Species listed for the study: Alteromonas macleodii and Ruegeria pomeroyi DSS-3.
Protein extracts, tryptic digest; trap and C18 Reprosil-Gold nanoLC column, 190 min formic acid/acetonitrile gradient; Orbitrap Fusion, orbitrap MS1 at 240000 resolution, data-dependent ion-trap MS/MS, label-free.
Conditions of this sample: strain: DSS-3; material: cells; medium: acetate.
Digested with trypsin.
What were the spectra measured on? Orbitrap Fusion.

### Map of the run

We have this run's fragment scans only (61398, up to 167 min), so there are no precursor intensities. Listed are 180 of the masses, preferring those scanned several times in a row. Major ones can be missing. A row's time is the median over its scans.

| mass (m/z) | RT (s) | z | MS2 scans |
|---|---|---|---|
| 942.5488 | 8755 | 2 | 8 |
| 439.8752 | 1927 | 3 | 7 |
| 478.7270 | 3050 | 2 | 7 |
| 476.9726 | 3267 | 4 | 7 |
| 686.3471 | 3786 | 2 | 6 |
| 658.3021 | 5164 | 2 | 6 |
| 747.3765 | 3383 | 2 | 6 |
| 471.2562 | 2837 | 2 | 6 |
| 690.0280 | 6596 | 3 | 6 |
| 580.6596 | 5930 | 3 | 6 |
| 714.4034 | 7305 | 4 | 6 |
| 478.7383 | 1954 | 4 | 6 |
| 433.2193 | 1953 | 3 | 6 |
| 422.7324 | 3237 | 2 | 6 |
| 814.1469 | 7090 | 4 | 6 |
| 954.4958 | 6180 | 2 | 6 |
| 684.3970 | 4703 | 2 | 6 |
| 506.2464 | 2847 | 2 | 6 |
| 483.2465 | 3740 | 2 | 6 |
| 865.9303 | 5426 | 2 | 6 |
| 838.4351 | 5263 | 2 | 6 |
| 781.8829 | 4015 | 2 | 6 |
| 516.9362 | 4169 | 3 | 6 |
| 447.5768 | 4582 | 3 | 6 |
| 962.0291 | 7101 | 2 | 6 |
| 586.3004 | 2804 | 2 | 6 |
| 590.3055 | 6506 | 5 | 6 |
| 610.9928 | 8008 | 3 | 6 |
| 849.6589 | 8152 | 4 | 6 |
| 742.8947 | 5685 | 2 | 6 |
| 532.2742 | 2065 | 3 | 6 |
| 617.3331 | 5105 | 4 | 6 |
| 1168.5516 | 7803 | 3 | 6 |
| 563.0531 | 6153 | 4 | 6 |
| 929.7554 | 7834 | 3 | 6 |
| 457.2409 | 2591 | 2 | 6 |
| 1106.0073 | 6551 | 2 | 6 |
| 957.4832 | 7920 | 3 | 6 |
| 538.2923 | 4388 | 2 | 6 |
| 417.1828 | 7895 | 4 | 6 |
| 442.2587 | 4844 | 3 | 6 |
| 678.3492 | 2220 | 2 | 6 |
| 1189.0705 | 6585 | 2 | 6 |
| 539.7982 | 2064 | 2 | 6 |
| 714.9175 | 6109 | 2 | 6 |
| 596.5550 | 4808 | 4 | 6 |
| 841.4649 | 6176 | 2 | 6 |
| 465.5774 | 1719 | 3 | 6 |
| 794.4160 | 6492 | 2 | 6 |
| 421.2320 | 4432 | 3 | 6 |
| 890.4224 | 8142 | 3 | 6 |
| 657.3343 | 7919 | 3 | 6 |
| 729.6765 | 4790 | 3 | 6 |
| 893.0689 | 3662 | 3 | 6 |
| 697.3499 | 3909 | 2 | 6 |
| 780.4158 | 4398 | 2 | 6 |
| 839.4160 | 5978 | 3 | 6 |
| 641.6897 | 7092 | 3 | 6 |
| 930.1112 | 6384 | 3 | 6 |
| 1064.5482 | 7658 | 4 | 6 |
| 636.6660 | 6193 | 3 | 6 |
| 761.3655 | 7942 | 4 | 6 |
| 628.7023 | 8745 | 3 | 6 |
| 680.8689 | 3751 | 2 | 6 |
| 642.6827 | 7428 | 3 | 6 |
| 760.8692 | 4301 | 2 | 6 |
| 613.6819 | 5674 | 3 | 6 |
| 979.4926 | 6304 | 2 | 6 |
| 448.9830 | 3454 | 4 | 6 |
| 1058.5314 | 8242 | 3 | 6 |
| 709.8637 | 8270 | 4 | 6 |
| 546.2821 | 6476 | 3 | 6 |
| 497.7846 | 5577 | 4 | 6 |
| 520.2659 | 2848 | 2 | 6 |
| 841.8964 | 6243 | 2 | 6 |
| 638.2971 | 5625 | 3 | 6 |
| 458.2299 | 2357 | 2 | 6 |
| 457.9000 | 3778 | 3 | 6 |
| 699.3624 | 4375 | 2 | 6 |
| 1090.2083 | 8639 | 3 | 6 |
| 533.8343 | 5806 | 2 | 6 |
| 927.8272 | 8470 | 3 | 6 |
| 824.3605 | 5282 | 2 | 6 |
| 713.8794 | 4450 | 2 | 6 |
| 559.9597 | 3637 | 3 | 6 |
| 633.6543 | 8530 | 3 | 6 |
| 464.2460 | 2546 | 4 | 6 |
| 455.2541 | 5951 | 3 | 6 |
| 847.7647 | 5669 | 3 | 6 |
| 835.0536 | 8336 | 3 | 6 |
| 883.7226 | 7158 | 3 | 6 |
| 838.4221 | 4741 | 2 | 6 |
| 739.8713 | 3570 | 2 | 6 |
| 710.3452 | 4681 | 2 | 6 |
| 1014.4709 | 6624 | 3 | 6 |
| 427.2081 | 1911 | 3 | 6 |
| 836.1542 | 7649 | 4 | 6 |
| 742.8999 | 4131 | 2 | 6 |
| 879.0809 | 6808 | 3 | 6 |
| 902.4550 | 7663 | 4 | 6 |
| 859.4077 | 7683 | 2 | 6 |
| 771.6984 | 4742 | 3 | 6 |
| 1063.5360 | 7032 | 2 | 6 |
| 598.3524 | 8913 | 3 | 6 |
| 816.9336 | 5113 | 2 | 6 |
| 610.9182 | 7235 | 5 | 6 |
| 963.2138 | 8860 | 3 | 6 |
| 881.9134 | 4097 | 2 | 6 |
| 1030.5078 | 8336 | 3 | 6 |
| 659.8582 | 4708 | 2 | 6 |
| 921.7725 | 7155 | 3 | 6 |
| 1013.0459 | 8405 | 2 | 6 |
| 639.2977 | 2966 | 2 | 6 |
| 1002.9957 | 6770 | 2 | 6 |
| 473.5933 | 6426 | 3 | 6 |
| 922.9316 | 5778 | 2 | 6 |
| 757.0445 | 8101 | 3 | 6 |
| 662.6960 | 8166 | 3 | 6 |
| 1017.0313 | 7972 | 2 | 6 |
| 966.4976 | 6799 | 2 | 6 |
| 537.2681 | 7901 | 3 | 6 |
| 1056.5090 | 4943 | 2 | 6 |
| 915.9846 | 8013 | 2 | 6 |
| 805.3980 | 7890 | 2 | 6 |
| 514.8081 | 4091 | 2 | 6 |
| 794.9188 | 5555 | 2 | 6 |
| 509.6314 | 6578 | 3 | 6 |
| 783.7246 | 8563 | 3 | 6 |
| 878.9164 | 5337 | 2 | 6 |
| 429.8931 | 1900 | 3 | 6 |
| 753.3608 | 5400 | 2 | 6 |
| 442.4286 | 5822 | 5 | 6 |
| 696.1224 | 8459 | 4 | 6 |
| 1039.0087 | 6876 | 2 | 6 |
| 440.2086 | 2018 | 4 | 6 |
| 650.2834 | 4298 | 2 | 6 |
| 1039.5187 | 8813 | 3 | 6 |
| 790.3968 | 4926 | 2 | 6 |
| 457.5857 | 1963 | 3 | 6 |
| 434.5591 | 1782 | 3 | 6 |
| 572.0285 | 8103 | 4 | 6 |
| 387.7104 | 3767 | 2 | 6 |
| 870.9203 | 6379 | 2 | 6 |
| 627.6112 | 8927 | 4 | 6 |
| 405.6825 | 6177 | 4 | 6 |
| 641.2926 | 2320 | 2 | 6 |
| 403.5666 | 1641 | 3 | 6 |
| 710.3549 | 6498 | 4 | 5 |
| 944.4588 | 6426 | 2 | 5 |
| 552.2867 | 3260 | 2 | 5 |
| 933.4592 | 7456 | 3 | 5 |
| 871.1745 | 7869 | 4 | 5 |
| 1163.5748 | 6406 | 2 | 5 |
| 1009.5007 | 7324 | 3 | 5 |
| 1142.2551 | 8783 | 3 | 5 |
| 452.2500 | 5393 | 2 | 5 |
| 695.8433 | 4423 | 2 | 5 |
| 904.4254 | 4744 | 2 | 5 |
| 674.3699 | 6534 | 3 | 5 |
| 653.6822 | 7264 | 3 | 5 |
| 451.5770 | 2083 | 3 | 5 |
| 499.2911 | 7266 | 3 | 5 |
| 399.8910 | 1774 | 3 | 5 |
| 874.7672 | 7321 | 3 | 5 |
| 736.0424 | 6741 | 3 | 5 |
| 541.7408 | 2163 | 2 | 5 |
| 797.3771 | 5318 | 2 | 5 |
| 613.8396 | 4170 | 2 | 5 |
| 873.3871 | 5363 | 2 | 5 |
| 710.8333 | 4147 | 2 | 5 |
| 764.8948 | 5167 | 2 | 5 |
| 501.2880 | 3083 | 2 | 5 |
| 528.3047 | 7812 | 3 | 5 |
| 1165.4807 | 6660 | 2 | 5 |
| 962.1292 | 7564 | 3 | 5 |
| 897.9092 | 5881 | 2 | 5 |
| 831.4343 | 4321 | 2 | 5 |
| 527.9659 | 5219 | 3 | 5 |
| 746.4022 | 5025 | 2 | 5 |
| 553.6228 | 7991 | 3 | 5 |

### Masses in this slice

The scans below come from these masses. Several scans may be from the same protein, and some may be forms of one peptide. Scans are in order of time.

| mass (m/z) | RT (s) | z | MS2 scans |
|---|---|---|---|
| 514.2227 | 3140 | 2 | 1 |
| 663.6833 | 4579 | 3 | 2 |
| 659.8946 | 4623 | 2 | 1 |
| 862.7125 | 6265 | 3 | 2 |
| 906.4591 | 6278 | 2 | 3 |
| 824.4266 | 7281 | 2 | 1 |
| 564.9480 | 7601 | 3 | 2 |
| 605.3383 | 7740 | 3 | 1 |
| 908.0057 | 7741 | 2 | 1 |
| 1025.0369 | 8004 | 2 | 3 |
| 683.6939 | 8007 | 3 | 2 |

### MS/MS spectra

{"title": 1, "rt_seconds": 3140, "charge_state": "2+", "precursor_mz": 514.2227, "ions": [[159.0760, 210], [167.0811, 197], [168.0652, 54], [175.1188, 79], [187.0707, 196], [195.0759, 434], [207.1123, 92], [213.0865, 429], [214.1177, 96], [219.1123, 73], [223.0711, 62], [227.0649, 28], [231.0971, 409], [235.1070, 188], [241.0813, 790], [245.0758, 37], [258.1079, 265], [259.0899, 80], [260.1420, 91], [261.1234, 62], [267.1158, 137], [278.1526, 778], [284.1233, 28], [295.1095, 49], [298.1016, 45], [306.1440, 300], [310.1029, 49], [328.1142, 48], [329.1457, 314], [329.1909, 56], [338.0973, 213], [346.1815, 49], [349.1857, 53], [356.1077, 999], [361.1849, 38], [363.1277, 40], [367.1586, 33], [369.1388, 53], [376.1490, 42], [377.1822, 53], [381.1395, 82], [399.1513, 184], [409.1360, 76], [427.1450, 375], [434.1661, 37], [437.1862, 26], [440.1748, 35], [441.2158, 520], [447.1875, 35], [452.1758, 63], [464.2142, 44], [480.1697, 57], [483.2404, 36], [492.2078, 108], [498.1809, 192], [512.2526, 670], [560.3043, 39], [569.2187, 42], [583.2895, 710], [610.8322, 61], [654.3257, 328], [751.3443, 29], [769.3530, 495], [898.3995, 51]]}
Explained peaks: 159.0760 [internal DA-CO]; 187.0707 [internal DA]; 207.1123 [internal AY-CO]; 214.1177 [internal AAA]; 227.0649 [internal ED-H2O]; 231.0971 [a2]; 235.1070 [internal AY]; 241.0813 [b2-H2O]; 245.0758 [internal ED]; 258.1079 [internal DAA]; 259.0899 [b2]; 260.1420 [y2-H2O]; 261.1234 [y2-NH3]; 267.1158 [internal YM-CO]; 278.1526 [y2]; 295.1095 [internal YM]; 306.1440 [internal AAY]; 329.1457 [internal DAAA]; 356.1077 [b3-H2O]; 377.1822 [internal AAAY]; 427.1450 [b4-H2O]; 437.1862 [internal AAYM]; 441.2158 [y3]; 498.1809 [b5-H2O]; 512.2526 [y4]; 569.2187 [b6-H2O]; 583.2895 [y5]; 654.3257 [y6]; 751.3443 [y7-H2O]; 769.3530 [y7]; 898.3995 [y8]
Interpretation: EEDAAAYMK - 99%
Protein: Arginine biosynthesis bifunctional protein ArgJ (argJ, Q5LWL6)

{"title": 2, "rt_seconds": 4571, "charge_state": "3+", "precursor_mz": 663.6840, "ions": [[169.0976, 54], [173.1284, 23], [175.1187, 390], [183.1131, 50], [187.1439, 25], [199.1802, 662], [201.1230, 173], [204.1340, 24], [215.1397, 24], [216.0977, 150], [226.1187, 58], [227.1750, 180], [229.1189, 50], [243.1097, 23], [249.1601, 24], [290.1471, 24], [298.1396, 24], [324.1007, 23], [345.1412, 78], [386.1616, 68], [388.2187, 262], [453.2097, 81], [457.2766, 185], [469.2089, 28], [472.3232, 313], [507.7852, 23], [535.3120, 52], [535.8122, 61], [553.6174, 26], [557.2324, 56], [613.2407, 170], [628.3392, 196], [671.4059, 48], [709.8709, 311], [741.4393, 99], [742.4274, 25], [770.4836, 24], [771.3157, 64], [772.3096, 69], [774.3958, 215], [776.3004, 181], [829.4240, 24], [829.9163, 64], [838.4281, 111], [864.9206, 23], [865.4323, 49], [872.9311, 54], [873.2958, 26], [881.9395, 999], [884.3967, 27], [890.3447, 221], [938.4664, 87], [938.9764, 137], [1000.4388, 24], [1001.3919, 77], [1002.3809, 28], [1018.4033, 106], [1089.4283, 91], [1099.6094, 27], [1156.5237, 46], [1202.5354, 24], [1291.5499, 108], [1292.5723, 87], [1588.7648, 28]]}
Explained peaks: 173.1284 [internal IS-CO]; 175.1187 [y1]; 183.1131 [internal IS-H2O]; 199.1802 [a2]; 201.1230 [internal IS]; 216.0977 [internal SQ]; 227.1750 [b2]; 229.1189 [internal DI]; 345.1412 [internal SQE]; 472.3232 [y4]; 535.3120 [y10++]; 535.8122 [y10++ iso1]; 628.3392 [y12++]; 709.8709 [y13++]; 774.3958 [y14++]; 829.4240 [y15-H2O++]; 829.9163 [y15-NH3++]; 838.4281 [y15++]; 872.9311 [y16-H2O++]; 881.9395 [y16++]
Interpretation: IISQEYGEATRPGDIAIR - 99%
Protein: Transcriptional regulator, LysR family (SPO0454, Q5LW88)

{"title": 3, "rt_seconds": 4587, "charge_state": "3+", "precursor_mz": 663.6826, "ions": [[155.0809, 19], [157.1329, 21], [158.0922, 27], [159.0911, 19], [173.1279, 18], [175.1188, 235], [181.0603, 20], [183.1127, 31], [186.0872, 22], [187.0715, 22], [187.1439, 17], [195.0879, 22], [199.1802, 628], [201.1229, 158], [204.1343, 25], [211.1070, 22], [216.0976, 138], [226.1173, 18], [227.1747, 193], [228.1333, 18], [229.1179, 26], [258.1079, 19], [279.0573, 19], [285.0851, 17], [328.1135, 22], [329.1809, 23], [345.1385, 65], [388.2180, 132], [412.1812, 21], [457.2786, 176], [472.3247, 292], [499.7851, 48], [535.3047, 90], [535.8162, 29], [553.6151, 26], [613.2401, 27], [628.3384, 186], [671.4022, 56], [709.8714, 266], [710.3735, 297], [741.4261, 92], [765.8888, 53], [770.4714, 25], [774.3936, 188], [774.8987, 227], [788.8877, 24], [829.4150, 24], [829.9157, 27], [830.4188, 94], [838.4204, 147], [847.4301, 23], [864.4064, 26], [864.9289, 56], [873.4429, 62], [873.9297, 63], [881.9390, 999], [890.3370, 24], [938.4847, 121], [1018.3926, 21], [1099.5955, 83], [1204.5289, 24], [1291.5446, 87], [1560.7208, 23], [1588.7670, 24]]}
Same precursor as scan 2 and at about the same time. The peaks in common include that scan's y1, y4, y10++, y12++, y13++, y14++, y15++ and y16++.
Explained peaks: 155.0809 [internal PG]; 158.0922 [y1-NH3]; 173.1279 [internal IS-CO]; 175.1188 [y1]; 183.1127 [internal IS-H2O]; 187.0715 [internal GE]; 199.1802 [a2]; 201.1229 [internal IS]; 216.0976 [internal SQ]; 227.1747 [b2]; 229.1179 [internal DI]; 258.1079 [internal QE]; 329.1809 [internal ISQ]; 345.1385 [internal SQE]; 472.3247 [y4]; 499.7851 [y9++]; 535.3047 [y10++]; 628.3384 [y12++]; 709.8714 [y13++]; 710.3735 [y13++ iso1]; 741.4261 [y7]; 765.8888 [y14-NH3++]; 774.3936 [y14++]; 774.8987 [y14++ iso1]; 829.4150 [y15-H2O++]; 829.9157 [y15-NH3++]; 838.4204 [y15++]; 881.9390 [y16++]; 938.4847 [y17++]
Interpretation: IISQEYGEATRPGDIAIR - 99%
Protein: Transcriptional regulator, LysR family (SPO0454, Q5LW88)

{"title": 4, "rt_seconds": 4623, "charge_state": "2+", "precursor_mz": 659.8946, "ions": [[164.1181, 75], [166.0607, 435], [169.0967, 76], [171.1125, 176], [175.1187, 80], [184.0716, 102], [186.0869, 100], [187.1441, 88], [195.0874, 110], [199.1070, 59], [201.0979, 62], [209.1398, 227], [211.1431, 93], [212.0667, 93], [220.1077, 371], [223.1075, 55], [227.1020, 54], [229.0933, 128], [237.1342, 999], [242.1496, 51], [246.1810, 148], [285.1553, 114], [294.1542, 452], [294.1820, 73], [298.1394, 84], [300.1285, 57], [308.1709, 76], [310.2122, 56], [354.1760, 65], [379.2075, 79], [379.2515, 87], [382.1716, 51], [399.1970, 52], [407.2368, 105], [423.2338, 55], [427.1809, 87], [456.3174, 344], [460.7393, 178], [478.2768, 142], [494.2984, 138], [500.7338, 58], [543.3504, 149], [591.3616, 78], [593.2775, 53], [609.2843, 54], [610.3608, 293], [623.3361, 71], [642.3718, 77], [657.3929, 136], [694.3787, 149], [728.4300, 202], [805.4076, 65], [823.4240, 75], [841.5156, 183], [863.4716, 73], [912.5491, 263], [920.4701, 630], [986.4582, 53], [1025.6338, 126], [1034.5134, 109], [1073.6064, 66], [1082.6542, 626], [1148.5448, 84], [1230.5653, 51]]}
Explained peaks: 186.0869 [internal AN]; 195.0874 [internal HG]; 209.1398 [a2]; 211.1431 [internal PL]; 237.1342 [b2]; 242.1496 [internal GLA]; 246.1810 [y2]; 294.1542 [b3]; 308.1709 [internal HGL]; 310.2122 [internal PLV]; 379.2075 [internal HGLA]; 407.2368 [b4]; 423.2338 [b9-H2O++]; 456.3174 [y4]; 478.2768 [b5]; 543.3504 [y5]; 591.3616 [b6]; 610.3608 [y12++]; 657.3929 [y6]; 728.4300 [y7]; 841.5156 [y8]; 863.4716 [b9]; 912.5491 [y9]; 1025.6338 [y10]; 1073.6064 [b11]; 1082.6542 [y11]
Interpretation: VHGLAIANSPLVK - 99%
Protein: Arginine biosynthesis bifunctional protein ArgJ (argJ, Q5LWL6)
Another precursor seems to contribute: VANNPEAESLFK, 2+, precursor 659.83. Ions: 171.1125 [b2]; 285.1553 [b3]; 294.1820 [y2]; 399.1970 [b4]; 494.2984 [y4]; 623.3361 [y5]; 694.3787 [y6]; 823.4240 [y7]; 920.4701 [y8]; 1034.5134 [y9]

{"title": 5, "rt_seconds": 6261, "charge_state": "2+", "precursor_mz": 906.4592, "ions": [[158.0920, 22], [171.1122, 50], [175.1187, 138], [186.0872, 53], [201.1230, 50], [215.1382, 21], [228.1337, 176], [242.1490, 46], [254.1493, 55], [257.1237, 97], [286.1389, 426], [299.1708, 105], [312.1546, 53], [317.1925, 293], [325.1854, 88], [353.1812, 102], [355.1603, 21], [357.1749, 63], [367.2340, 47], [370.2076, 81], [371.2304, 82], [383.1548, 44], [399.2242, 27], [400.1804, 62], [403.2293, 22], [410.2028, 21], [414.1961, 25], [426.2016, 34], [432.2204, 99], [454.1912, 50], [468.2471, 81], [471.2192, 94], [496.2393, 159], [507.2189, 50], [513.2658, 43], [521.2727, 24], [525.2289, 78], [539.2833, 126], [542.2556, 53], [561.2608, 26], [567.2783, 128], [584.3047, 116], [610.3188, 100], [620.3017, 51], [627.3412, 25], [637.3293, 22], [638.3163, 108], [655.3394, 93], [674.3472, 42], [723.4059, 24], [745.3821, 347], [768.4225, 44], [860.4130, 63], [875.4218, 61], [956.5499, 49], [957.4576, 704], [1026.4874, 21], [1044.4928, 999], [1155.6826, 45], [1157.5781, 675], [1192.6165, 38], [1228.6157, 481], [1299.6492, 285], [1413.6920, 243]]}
Explained peaks: 158.0920 [y1-NH3]; 171.1122 [b2]; 175.1187 [y1]; 186.0872 [internal NA]; 201.1230 [internal LS]; 228.1337 [internal LN]; 257.1237 [internal NAA]; 286.1389 [b3]; 299.1708 [internal LNA]; 317.1925 [y3]; 371.2304 [a4]; 399.2242 [b4]; 400.1804 [internal GDLN]; 414.1961 [internal DLNA]; 432.2204 [y4]; 496.2393 [b5-NH3]; 513.2658 [b5]; 561.2608 [y5]; 567.2783 [b6-NH3]; 584.3047 [b6]; 627.3412 [a7]; 637.3293 [b7-H2O]; 638.3163 [b7-NH3]; 655.3394 [b7]; 674.3472 [y6]; 745.3821 [y7]; 768.4225 [b8]; 860.4130 [y8]; 957.4576 [y9]; 1026.4874 [y10-H2O]; 1044.4928 [y10]; 1157.5781 [y11]; 1228.6157 [y12]; 1299.6492 [y13]; 1413.6920 [y14]
Interpretation: LGDLNAALSPDALEDAAR - 99%
Protein: Arginine biosynthesis bifunctional protein ArgJ (argJ, Q5LWL6)
Another precursor seems to contribute: AAVQEGVVVGGGVALVQAGK, 2+, precursor 905.01. Ions: 242.1490 [b3]; 370.2076 [b4]; 403.2293 [y4]; 956.5499 [y11]

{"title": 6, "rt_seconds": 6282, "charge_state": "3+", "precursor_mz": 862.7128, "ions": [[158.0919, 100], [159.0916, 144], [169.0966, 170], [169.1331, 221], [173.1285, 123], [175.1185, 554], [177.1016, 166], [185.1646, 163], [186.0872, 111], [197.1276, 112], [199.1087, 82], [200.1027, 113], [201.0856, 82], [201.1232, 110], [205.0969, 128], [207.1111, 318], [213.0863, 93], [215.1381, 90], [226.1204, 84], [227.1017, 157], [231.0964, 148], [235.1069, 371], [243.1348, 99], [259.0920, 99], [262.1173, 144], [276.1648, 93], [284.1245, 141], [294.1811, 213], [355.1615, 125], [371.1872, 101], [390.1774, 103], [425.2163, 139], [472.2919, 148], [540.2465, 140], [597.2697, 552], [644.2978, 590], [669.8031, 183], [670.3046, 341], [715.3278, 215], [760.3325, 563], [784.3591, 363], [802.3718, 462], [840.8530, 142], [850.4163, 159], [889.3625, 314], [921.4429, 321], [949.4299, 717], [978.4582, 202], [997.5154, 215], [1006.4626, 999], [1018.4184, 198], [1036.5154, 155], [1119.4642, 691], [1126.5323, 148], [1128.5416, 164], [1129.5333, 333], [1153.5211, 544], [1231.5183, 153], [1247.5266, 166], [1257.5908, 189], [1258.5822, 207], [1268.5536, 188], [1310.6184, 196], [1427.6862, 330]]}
Explained peaks: -
Interpretation: unknown

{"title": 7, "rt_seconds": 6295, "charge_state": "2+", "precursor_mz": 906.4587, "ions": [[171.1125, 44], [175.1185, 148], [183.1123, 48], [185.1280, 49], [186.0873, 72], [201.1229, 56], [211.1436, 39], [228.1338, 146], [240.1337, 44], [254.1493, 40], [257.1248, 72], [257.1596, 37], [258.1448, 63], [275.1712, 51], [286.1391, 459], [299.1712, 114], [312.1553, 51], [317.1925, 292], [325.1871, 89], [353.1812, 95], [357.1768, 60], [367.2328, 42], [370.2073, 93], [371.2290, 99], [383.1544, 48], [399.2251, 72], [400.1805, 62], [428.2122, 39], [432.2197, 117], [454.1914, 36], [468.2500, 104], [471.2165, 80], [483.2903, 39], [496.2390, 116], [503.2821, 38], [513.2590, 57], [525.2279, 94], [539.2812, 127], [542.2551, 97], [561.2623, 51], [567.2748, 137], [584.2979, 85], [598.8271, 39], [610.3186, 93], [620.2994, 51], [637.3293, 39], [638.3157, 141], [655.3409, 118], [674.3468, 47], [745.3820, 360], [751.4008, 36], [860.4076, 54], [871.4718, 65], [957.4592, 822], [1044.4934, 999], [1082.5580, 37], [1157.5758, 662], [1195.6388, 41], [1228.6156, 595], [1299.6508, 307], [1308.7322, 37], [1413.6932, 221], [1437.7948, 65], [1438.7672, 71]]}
Same precursor as scan 5. Recurring here: that scan's y7, y8, y9, y10, y11, y12, y13 and y14.
Explained peaks: 171.1125 [b2]; 175.1185 [y1]; 183.1123 [internal LS-H2O]; 185.1280 [internal AL]; 186.0873 [internal NA]; 201.1229 [internal LS]; 228.1338 [internal LN]; 257.1248 [internal NAA]; 258.1448 [a3]; 286.1391 [b3]; 299.1712 [internal LNA]; 317.1925 [y3]; 370.2073 [internal LNAA]; 371.2290 [a4]; 399.2251 [b4]; 400.1805 [internal GDLN]; 432.2197 [y4]; 496.2390 [b5-NH3]; 561.2623 [y5]; 567.2748 [b6-NH3]; 584.2979 [b6]; 637.3293 [b7-H2O]; 638.3157 [b7-NH3]; 655.3409 [b7]; 674.3468 [y6]; 745.3820 [y7]; 751.4008 [b8-NH3]; 860.4076 [y8]; 957.4592 [y9]; 1044.4934 [y10]; 1157.5758 [y11]; 1228.6156 [y12]; 1299.6508 [y13]; 1413.6932 [y14]
Interpretation: LGDLNAALSPDALEDAAR - 99%
Protein: Arginine biosynthesis bifunctional protein ArgJ (argJ, Q5LWL6)
Another precursor seems to contribute: IREVLEMPNLIEVQK, 2+, precursor 906.01. Ions: 275.1712 [y2]; 503.2821 [y4]; 871.4718 [b7]; 1082.5580 [b9]; 1308.7322 [b11]

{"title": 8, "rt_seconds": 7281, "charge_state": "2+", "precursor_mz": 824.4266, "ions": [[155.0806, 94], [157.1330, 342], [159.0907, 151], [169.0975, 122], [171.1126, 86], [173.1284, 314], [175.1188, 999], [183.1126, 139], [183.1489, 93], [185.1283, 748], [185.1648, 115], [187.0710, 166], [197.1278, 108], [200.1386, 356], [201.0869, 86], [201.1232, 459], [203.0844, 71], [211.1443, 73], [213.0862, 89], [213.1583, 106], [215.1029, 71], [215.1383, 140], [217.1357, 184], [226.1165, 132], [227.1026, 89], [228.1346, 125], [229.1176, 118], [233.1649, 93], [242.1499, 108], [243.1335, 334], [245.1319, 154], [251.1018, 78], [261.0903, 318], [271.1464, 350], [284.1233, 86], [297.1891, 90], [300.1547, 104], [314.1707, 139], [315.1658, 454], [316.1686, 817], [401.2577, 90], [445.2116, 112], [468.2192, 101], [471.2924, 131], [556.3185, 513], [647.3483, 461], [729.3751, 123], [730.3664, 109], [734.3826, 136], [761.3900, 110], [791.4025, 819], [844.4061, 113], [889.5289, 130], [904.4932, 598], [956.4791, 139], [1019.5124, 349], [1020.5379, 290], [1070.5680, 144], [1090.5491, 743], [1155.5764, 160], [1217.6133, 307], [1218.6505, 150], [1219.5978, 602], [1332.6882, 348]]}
Explained peaks: 157.1330 [a2]; 171.1126 [internal LG]; 175.1188 [y1]; 183.1489 [internal PL-CO]; 185.1283 [b2]; 187.0710 [internal AD]; 201.0869 [internal EA]; 201.1232 [internal DL-CO]; 203.0844 [internal AM]; 211.1443 [internal PL]; 215.1383 [internal LE-CO]; 217.1357 [internal ML-CO]; 229.1176 [internal DL]; 243.1335 [internal LE]; 245.1319 [internal ML]; 300.1547 [internal ADL]; 314.1707 [internal LEA]; 316.1686 [b3]; 445.2116 [internal AMLE]; 647.3483 [y5]; 734.3826 [y6]; 791.4025 [y7]; 904.4932 [y8]; 1019.5124 [y9]; 1090.5491 [y10]; 1219.5978 [y11]; 1332.6882 [y12]
Interpretation: IAMLEADLGSPLFDR - 99%
Protein: Transcriptional regulator, LysR family (SPO0454, Q5LW88)

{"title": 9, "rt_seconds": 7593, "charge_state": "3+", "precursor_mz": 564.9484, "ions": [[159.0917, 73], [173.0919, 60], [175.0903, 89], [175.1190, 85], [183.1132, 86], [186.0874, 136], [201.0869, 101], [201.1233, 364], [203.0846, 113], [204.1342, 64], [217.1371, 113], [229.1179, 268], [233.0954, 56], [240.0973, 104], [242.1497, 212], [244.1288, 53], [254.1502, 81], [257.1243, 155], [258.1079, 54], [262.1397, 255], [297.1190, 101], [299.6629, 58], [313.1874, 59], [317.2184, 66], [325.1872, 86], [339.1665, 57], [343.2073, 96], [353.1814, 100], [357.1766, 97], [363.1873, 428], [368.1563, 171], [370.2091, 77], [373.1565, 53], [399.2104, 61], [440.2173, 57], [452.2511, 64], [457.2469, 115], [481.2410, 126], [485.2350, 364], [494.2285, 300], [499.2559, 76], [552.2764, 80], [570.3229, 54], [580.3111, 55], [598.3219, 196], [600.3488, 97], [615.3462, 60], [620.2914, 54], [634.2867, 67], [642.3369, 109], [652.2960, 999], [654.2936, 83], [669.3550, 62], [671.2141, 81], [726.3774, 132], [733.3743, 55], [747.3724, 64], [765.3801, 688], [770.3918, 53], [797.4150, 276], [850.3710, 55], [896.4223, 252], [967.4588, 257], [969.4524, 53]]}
Explained peaks: 173.0919 [y3-H2O++]; 175.0903 [internal AM-CO]; 186.0874 [internal QG]; 201.1233 [a2]; 203.0846 [internal AM]; 229.1179 [b2]; 233.0954 [internal MT]; 240.0973 [internal EQ-H2O]; 242.1497 [internal LQ]; 244.1288 [y2-H2O]; 257.1243 [internal QGA]; 258.1079 [internal EQ]; 262.1397 [y2]; 313.1874 [internal ALQ]; 339.1665 [b3-H2O]; 357.1766 [b3]; 363.1873 [y3]; 370.2091 [internal QGAL]; 485.2350 [b5]; 494.2285 [y4]; 570.3229 [a6]; 580.3111 [b6-H2O]; 598.3219 [b6]; 634.2867 [y6-H2O]; 652.2960 [y6]; 726.3774 [b7]; 747.3724 [y7-H2O]; 765.3801 [y7]; 797.4150 [b8]; 896.4223 [y8]; 967.4588 [y9]
Interpretation: VEQGALQAMLSAMTDK - 99%
Protein: Arginine biosynthesis bifunctional protein ArgJ (argJ, Q5LWL6)

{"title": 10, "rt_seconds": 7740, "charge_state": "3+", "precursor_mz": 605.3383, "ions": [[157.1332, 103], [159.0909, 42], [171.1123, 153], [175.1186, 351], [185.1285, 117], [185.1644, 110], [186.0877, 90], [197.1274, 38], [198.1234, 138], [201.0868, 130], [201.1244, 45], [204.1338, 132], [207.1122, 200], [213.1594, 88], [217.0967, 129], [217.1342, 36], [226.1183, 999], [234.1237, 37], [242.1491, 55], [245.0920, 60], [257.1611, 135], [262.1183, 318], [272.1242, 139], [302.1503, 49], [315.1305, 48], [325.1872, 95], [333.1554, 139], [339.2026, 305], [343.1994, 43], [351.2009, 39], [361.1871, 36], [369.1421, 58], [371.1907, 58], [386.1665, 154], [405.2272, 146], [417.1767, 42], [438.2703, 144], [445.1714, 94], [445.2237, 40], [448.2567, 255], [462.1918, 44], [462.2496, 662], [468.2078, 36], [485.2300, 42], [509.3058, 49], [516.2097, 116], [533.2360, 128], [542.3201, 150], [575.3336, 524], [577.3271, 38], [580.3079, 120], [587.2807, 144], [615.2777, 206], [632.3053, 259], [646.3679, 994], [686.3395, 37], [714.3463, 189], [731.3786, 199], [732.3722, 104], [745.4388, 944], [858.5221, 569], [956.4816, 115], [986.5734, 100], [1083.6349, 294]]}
Explained peaks: 157.1332 [internal AI-CO]; 171.1123 [internal AV]; 175.1186 [y1]; 185.1285 [internal AI]; 185.1644 [internal IV-CO]; 186.0877 [internal NA]; 197.1274 [internal VP]; 198.1234 [internal PQ-CO]; 201.0868 [internal AE]; 213.1594 [internal IV]; 226.1183 [internal PQ]; 234.1237 [a2]; 242.1491 [internal QI]; 245.0920 [b2-NH3]; 257.1611 [y2-NH3]; 262.1183 [b2]; 272.1242 [internal AEA]; 302.1503 [internal IGM]; 315.1305 [internal NAE]; 325.1872 [internal VPQ]; 333.1554 [b3]; 339.2026 [internal PQI]; 371.1907 [internal AEAV]; 386.1665 [internal NAEA]; 405.2272 [y3]; 438.2703 [internal VPQI]; 445.1714 [b4-NH3]; 445.2237 [y4-NH3]; 462.2496 [y4]; 509.3058 [internal PQIVA]; 516.2097 [b5-NH3]; 533.2360 [b5]; 542.3201 [y10++]; 575.3336 [y5]; 615.2777 [b6-NH3]; 632.3053 [b6]; 646.3679 [y6]; 714.3463 [b7-NH3]; 731.3786 [b7]; 745.4388 [y7]; 858.5221 [y8]; 956.4816 [b9]; 986.5734 [y9]; 1083.6349 [y10]
Interpretation: FNAEAVVPQIVAIGMVR - 99%
Protein: Membrane protein (SPO2671, Q5LQ25)

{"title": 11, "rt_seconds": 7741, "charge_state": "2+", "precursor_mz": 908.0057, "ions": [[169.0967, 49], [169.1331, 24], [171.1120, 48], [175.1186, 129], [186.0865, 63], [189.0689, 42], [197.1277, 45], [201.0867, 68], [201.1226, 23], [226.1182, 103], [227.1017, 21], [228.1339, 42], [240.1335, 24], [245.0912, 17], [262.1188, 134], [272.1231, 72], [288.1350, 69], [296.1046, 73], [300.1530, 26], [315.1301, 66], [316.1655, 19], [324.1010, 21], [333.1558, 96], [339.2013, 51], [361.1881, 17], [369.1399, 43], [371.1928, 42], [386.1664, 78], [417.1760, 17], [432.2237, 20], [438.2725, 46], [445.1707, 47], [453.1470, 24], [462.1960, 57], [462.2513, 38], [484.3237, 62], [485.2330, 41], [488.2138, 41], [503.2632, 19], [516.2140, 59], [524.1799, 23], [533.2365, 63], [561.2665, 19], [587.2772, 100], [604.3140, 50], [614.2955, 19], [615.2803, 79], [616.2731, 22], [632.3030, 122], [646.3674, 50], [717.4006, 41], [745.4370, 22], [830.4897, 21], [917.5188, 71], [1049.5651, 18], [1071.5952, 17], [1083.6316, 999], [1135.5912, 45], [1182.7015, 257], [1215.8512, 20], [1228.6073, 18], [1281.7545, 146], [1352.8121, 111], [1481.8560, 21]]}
Explained peaks: 169.1331 [internal VP-CO]; 171.1120 [internal AV]; 175.1186 [y1]; 186.0865 [internal NA]; 189.0689 [internal GM]; 197.1277 [internal VP]; 201.0867 [internal AE]; 226.1182 [internal PQ]; 245.0912 [b2-NH3]; 262.1188 [b2]; 272.1231 [internal AEA]; 288.1350 [internal GMV]; 300.1530 [internal EAV]; 315.1301 [internal NAE]; 333.1558 [b3]; 339.2013 [internal PQI]; 371.1928 [internal AEAV]; 386.1664 [internal NAEA]; 438.2725 [internal VPQI]; 445.1707 [b4-NH3]; 462.1960 [b4]; 462.2513 [y4]; 516.2140 [b5-NH3]; 533.2365 [b5]; 614.2955 [b6-H2O]; 615.2803 [b6-NH3]; 632.3030 [b6]; 646.3674 [y6]; 745.4370 [y7]; 1083.6316 [y10]; 1182.7015 [y11]; 1281.7545 [y12]; 1352.8121 [y13]; 1481.8560 [y14]
Interpretation: FNAEAVVPQIVAIGMVR at M+1 - 99%
Protein: Membrane protein (SPO2671, Q5LQ25)

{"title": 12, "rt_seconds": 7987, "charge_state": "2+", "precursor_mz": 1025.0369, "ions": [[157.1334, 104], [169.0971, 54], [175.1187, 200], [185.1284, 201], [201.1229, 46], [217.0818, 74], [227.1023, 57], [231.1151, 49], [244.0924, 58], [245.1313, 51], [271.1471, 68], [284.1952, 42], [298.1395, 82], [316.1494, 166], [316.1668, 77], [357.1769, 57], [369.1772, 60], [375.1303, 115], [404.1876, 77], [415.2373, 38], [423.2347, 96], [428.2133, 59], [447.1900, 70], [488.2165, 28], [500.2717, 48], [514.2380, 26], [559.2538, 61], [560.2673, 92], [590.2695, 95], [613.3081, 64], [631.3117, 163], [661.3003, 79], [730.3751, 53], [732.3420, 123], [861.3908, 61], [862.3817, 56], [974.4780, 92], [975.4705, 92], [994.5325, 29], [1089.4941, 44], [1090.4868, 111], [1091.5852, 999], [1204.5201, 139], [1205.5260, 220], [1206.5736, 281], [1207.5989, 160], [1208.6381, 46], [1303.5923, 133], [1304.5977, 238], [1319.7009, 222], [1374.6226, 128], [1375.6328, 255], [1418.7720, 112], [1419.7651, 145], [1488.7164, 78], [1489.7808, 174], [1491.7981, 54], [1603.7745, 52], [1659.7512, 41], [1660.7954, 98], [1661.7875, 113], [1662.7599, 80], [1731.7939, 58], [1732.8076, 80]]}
Explained peaks: 175.1187 [y1]; 217.0818 [b2]; 284.1952 [internal LAV]; 298.1395 [b3-H2O]; 316.1494 [b3]; 415.2373 [internal VMLA]; 423.2347 [y3]; 447.1900 [b4]; 613.3081 [b6-H2O]; 631.3117 [b6]; 730.3751 [b7]; 994.5325 [y10]; 1091.5852 [y11]; 1319.7009 [y13]; 1418.7720 [y14]; 1419.7651 [y14 iso1]
Interpretation: TDVMLAVLDPGTSVAGVFTR - 99%
Protein: Arginine biosynthesis bifunctional protein ArgJ (argJ, Q5LWL6)
Another precursor seems to contribute: ALMAGDLAVDDLEAAWNDR, 2+, precursor 1023.48. Ions: 185.1284 [b2]; 316.1668 [b3]; 404.1876 [y3]; 559.2538 [b6]; 590.2695 [y4]; 661.3003 [y5]; 732.3420 [y6]; 1089.4941 [y9]; 1204.5201 [y10]; 1303.5923 [y11]; 1374.6226 [y12]; 1659.7512 [y15]

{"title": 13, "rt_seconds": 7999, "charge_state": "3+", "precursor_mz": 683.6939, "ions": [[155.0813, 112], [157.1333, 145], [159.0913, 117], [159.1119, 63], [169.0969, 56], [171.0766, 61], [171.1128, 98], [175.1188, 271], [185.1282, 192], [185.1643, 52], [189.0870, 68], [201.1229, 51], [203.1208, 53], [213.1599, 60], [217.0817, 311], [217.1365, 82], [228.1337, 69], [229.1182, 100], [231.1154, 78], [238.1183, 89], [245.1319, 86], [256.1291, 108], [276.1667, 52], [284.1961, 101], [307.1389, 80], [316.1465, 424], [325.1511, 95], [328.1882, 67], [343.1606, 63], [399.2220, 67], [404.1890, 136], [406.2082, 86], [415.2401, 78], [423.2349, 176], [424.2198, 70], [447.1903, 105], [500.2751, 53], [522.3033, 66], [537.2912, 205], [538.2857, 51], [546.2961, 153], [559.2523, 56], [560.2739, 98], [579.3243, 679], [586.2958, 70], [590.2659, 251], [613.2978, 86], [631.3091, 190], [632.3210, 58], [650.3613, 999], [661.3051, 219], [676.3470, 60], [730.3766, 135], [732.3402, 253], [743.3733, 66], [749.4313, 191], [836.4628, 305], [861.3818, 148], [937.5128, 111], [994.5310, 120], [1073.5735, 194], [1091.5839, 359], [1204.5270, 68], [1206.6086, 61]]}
The same neutral mass as scan 12, in a different charge state and at about the same time. Shared peaks include that scan's b3, b4, b6, b7, y1, y3, y10 and y11.
Explained peaks: 155.0813 [internal PG]; 171.1128 [internal AV]; 175.1188 [y1]; 185.1643 [internal VL-CO]; 189.0870 [a2]; 201.1229 [internal LD-CO]; 203.1208 [internal VM-CO]; 213.1599 [internal VL]; 217.0817 [b2]; 217.1365 [internal ML-CO]; 228.1337 [internal VAG]; 229.1182 [internal LD]; 231.1154 [internal VM]; 238.1183 [internal PGT-H2O]; 245.1319 [internal ML]; 256.1291 [internal PGT]; 276.1667 [y2]; 284.1961 [internal LAV]; 316.1465 [b3]; 328.1882 [internal VLD]; 343.1606 [internal PGTS]; 399.2220 [internal AVLD]; 406.2082 [y3-NH3]; 415.2401 [internal VMLA]; 423.2349 [y3]; 447.1903 [b4]; 522.3033 [y4]; 537.2912 [y11-H2O++]; 546.2961 [y11++]; 560.2739 [b5]; 579.3243 [y5]; 613.2978 [b6-H2O]; 631.3091 [b6]; 650.3613 [y6]; 730.3766 [b7]; 749.4313 [y7]; 836.4628 [y8]; 937.5128 [y9]; 994.5310 [y10]; 1073.5735 [y11-H2O]; 1091.5839 [y11]; 1206.6086 [y12]
Interpretation: TDVMLAVLDPGTSVAGVFTR - 99%
Protein: Arginine biosynthesis bifunctional protein ArgJ (argJ, Q5LWL6)
Another precursor seems to contribute: ALMAGDLAVDDLEAAWNDR, 3+, precursor 682.66. Ions: 185.1282 [b2]; 404.1890 [y3]; 559.2523 [b6]; 590.2659 [y4]; 661.3051 [y5]; 732.3402 [y6]; 743.3733 [b8]; 861.3818 [y7]; 1204.5270 [y10]

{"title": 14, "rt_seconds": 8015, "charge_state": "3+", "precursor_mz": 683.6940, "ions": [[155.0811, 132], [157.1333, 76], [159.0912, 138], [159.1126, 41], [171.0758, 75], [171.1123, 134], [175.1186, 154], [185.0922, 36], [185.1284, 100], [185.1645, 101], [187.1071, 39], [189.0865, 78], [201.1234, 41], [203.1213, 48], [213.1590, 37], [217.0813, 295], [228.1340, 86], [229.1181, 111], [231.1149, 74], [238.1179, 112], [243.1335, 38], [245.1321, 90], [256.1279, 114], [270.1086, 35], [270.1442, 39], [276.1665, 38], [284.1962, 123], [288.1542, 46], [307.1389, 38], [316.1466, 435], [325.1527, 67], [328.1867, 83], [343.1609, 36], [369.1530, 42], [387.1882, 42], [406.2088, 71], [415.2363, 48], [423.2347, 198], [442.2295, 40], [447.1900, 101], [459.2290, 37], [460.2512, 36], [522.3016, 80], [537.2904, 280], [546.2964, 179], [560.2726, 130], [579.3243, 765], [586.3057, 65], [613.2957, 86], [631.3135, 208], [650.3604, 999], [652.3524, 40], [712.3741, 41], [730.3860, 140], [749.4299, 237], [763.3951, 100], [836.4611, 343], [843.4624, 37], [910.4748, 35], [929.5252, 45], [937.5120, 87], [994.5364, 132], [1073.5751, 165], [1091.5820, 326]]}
The same precursor as scan 13 and at about the same time. Recurring here: that scan's y5, y6, y7, y8, y9, y10, y11 and y11++.
Explained peaks: 155.0811 [internal PG]; 157.1333 [internal LA-CO]; 159.1126 [internal SV-CO]; 171.1123 [internal AV]; 175.1186 [y1]; 185.1284 [internal LA]; 185.1645 [internal VL-CO]; 187.1071 [internal SV]; 189.0865 [a2]; 201.1234 [internal LD-CO]; 203.1213 [internal VM-CO]; 213.1590 [internal VL]; 217.0813 [b2]; 228.1340 [internal VAG]; 229.1181 [internal LD]; 231.1149 [internal VM]; 238.1179 [internal PGT-H2O]; 245.1321 [internal ML]; 256.1279 [internal PGT]; 270.1086 [internal DPG]; 276.1665 [y2]; 284.1962 [internal LAV]; 288.1542 [a3]; 316.1466 [b3]; 328.1867 [internal VLD]; 343.1609 [internal PGTS]; 406.2088 [y3-NH3]; 415.2363 [internal VMLA]; 423.2347 [y3]; 442.2295 [internal PGTSV]; 447.1900 [b4]; 459.2290 [internal DVML]; 460.2512 [y9-H2O++]; 522.3016 [y4]; 537.2904 [y11-H2O++]; 546.2964 [y11++]; 560.2726 [b5]; 579.3243 [y5]; 613.2957 [b6-H2O]; 631.3135 [b6]; 650.3604 [y6]; 712.3741 [b7-H2O]; 730.3860 [b7]; 749.4299 [y7]; 836.4611 [y8]; 843.4624 [b8]; 937.5120 [y9]; 994.5364 [y10]; 1073.5751 [y11-H2O]; 1091.5820 [y11]
Interpretation: TDVMLAVLDPGTSVAGVFTR - 99%
Protein: Arginine biosynthesis bifunctional protein ArgJ (argJ, Q5LWL6)

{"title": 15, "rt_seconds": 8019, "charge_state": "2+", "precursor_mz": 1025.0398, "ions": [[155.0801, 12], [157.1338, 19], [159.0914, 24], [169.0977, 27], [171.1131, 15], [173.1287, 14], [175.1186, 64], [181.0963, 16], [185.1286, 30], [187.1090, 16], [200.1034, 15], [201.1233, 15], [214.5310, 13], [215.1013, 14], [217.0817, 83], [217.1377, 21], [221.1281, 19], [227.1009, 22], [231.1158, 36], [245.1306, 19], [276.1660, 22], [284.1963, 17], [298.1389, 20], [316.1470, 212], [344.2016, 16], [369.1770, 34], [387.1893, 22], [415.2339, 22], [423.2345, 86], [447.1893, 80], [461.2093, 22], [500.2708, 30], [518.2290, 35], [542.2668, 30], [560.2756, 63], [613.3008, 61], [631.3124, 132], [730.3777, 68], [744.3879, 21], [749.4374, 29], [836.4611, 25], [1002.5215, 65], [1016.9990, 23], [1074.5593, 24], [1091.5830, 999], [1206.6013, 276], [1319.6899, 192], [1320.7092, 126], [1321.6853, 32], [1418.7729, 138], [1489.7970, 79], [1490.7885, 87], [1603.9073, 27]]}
The same neutral mass as scan 14, in a different charge state and at about the same time. Recurring here: that scan's b6, b7, y1, y2, y3, y7, y8 and y11.
Explained peaks: 155.0801 [internal PG]; 157.1338 [internal LA-CO]; 169.0977 [internal SV-H2O]; 171.1131 [internal AV]; 175.1186 [y1]; 185.1286 [internal LA]; 187.1090 [internal SV]; 215.1013 [internal DV]; 217.0817 [b2]; 217.1377 [internal ML-CO]; 231.1158 [internal VM]; 245.1306 [internal ML]; 276.1660 [y2]; 284.1963 [internal LAV]; 298.1389 [b3-H2O]; 316.1470 [b3]; 344.2016 [internal VML]; 415.2339 [internal VMLA]; 423.2345 [y3]; 447.1893 [b4]; 542.2668 [b5-H2O]; 560.2756 [b5]; 613.3008 [b6-H2O]; 631.3124 [b6]; 730.3777 [b7]; 749.4374 [y7]; 836.4611 [y8]; 1074.5593 [y11-NH3]; 1091.5830 [y11]; 1206.6013 [y12]; 1319.6899 [y13]; 1418.7729 [y14]; 1489.7970 [y15]; 1490.7885 [y15 iso1]
Interpretation: TDVMLAVLDPGTSVAGVFTR - 99%
Protein: Arginine biosynthesis bifunctional protein ArgJ (argJ, Q5LWL6)

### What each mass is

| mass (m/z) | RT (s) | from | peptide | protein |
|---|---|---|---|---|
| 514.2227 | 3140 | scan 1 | EEDAAAYMK | argJ |
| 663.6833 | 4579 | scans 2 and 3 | IISQEYGEATRPGDIAIR | Transcriptional regulator, LysR family (Q5LW88) |
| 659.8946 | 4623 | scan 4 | VHGLAIANSPLVK | argJ |
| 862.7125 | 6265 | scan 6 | unassigned | - |
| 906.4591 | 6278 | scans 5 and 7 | LGDLNAALSPDALEDAAR | argJ |
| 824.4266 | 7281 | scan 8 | IAMLEADLGSPLFDR | Transcriptional regulator, LysR family (Q5LW88) |
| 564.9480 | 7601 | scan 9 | VEQGALQAMLSAMTDK | argJ |
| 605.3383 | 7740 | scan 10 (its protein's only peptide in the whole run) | FNAEAVVPQIVAIGMVR | Membrane protein (Q5LQ25) (rests on one peptide) |
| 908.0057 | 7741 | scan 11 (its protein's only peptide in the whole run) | FNAEAVVPQIVAIGMVR at M+1 | Membrane protein (Q5LQ25) (rests on one peptide) |
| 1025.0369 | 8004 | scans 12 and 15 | TDVMLAVLDPGTSVAGVFTR | argJ |
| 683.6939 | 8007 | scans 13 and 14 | TDVMLAVLDPGTSVAGVFTR | argJ |

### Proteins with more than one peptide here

- Scans 1, 4, 5, 7, 9, 12, 13, 14 and 15: 5 peptides of Arginine biosynthesis bifunctional protein ArgJ (argJ, Q5LWL6). These scans cover residues 39-58, 141-158, 210-225, 301-313 and 363-371 of its 408 residues.
- Scans 2, 3 and 8: 2 peptides of Transcriptional regulator, LysR family (SPO0454, Q5LW88). These scans cover residues 40-54 and 126-143 of its 293 residues.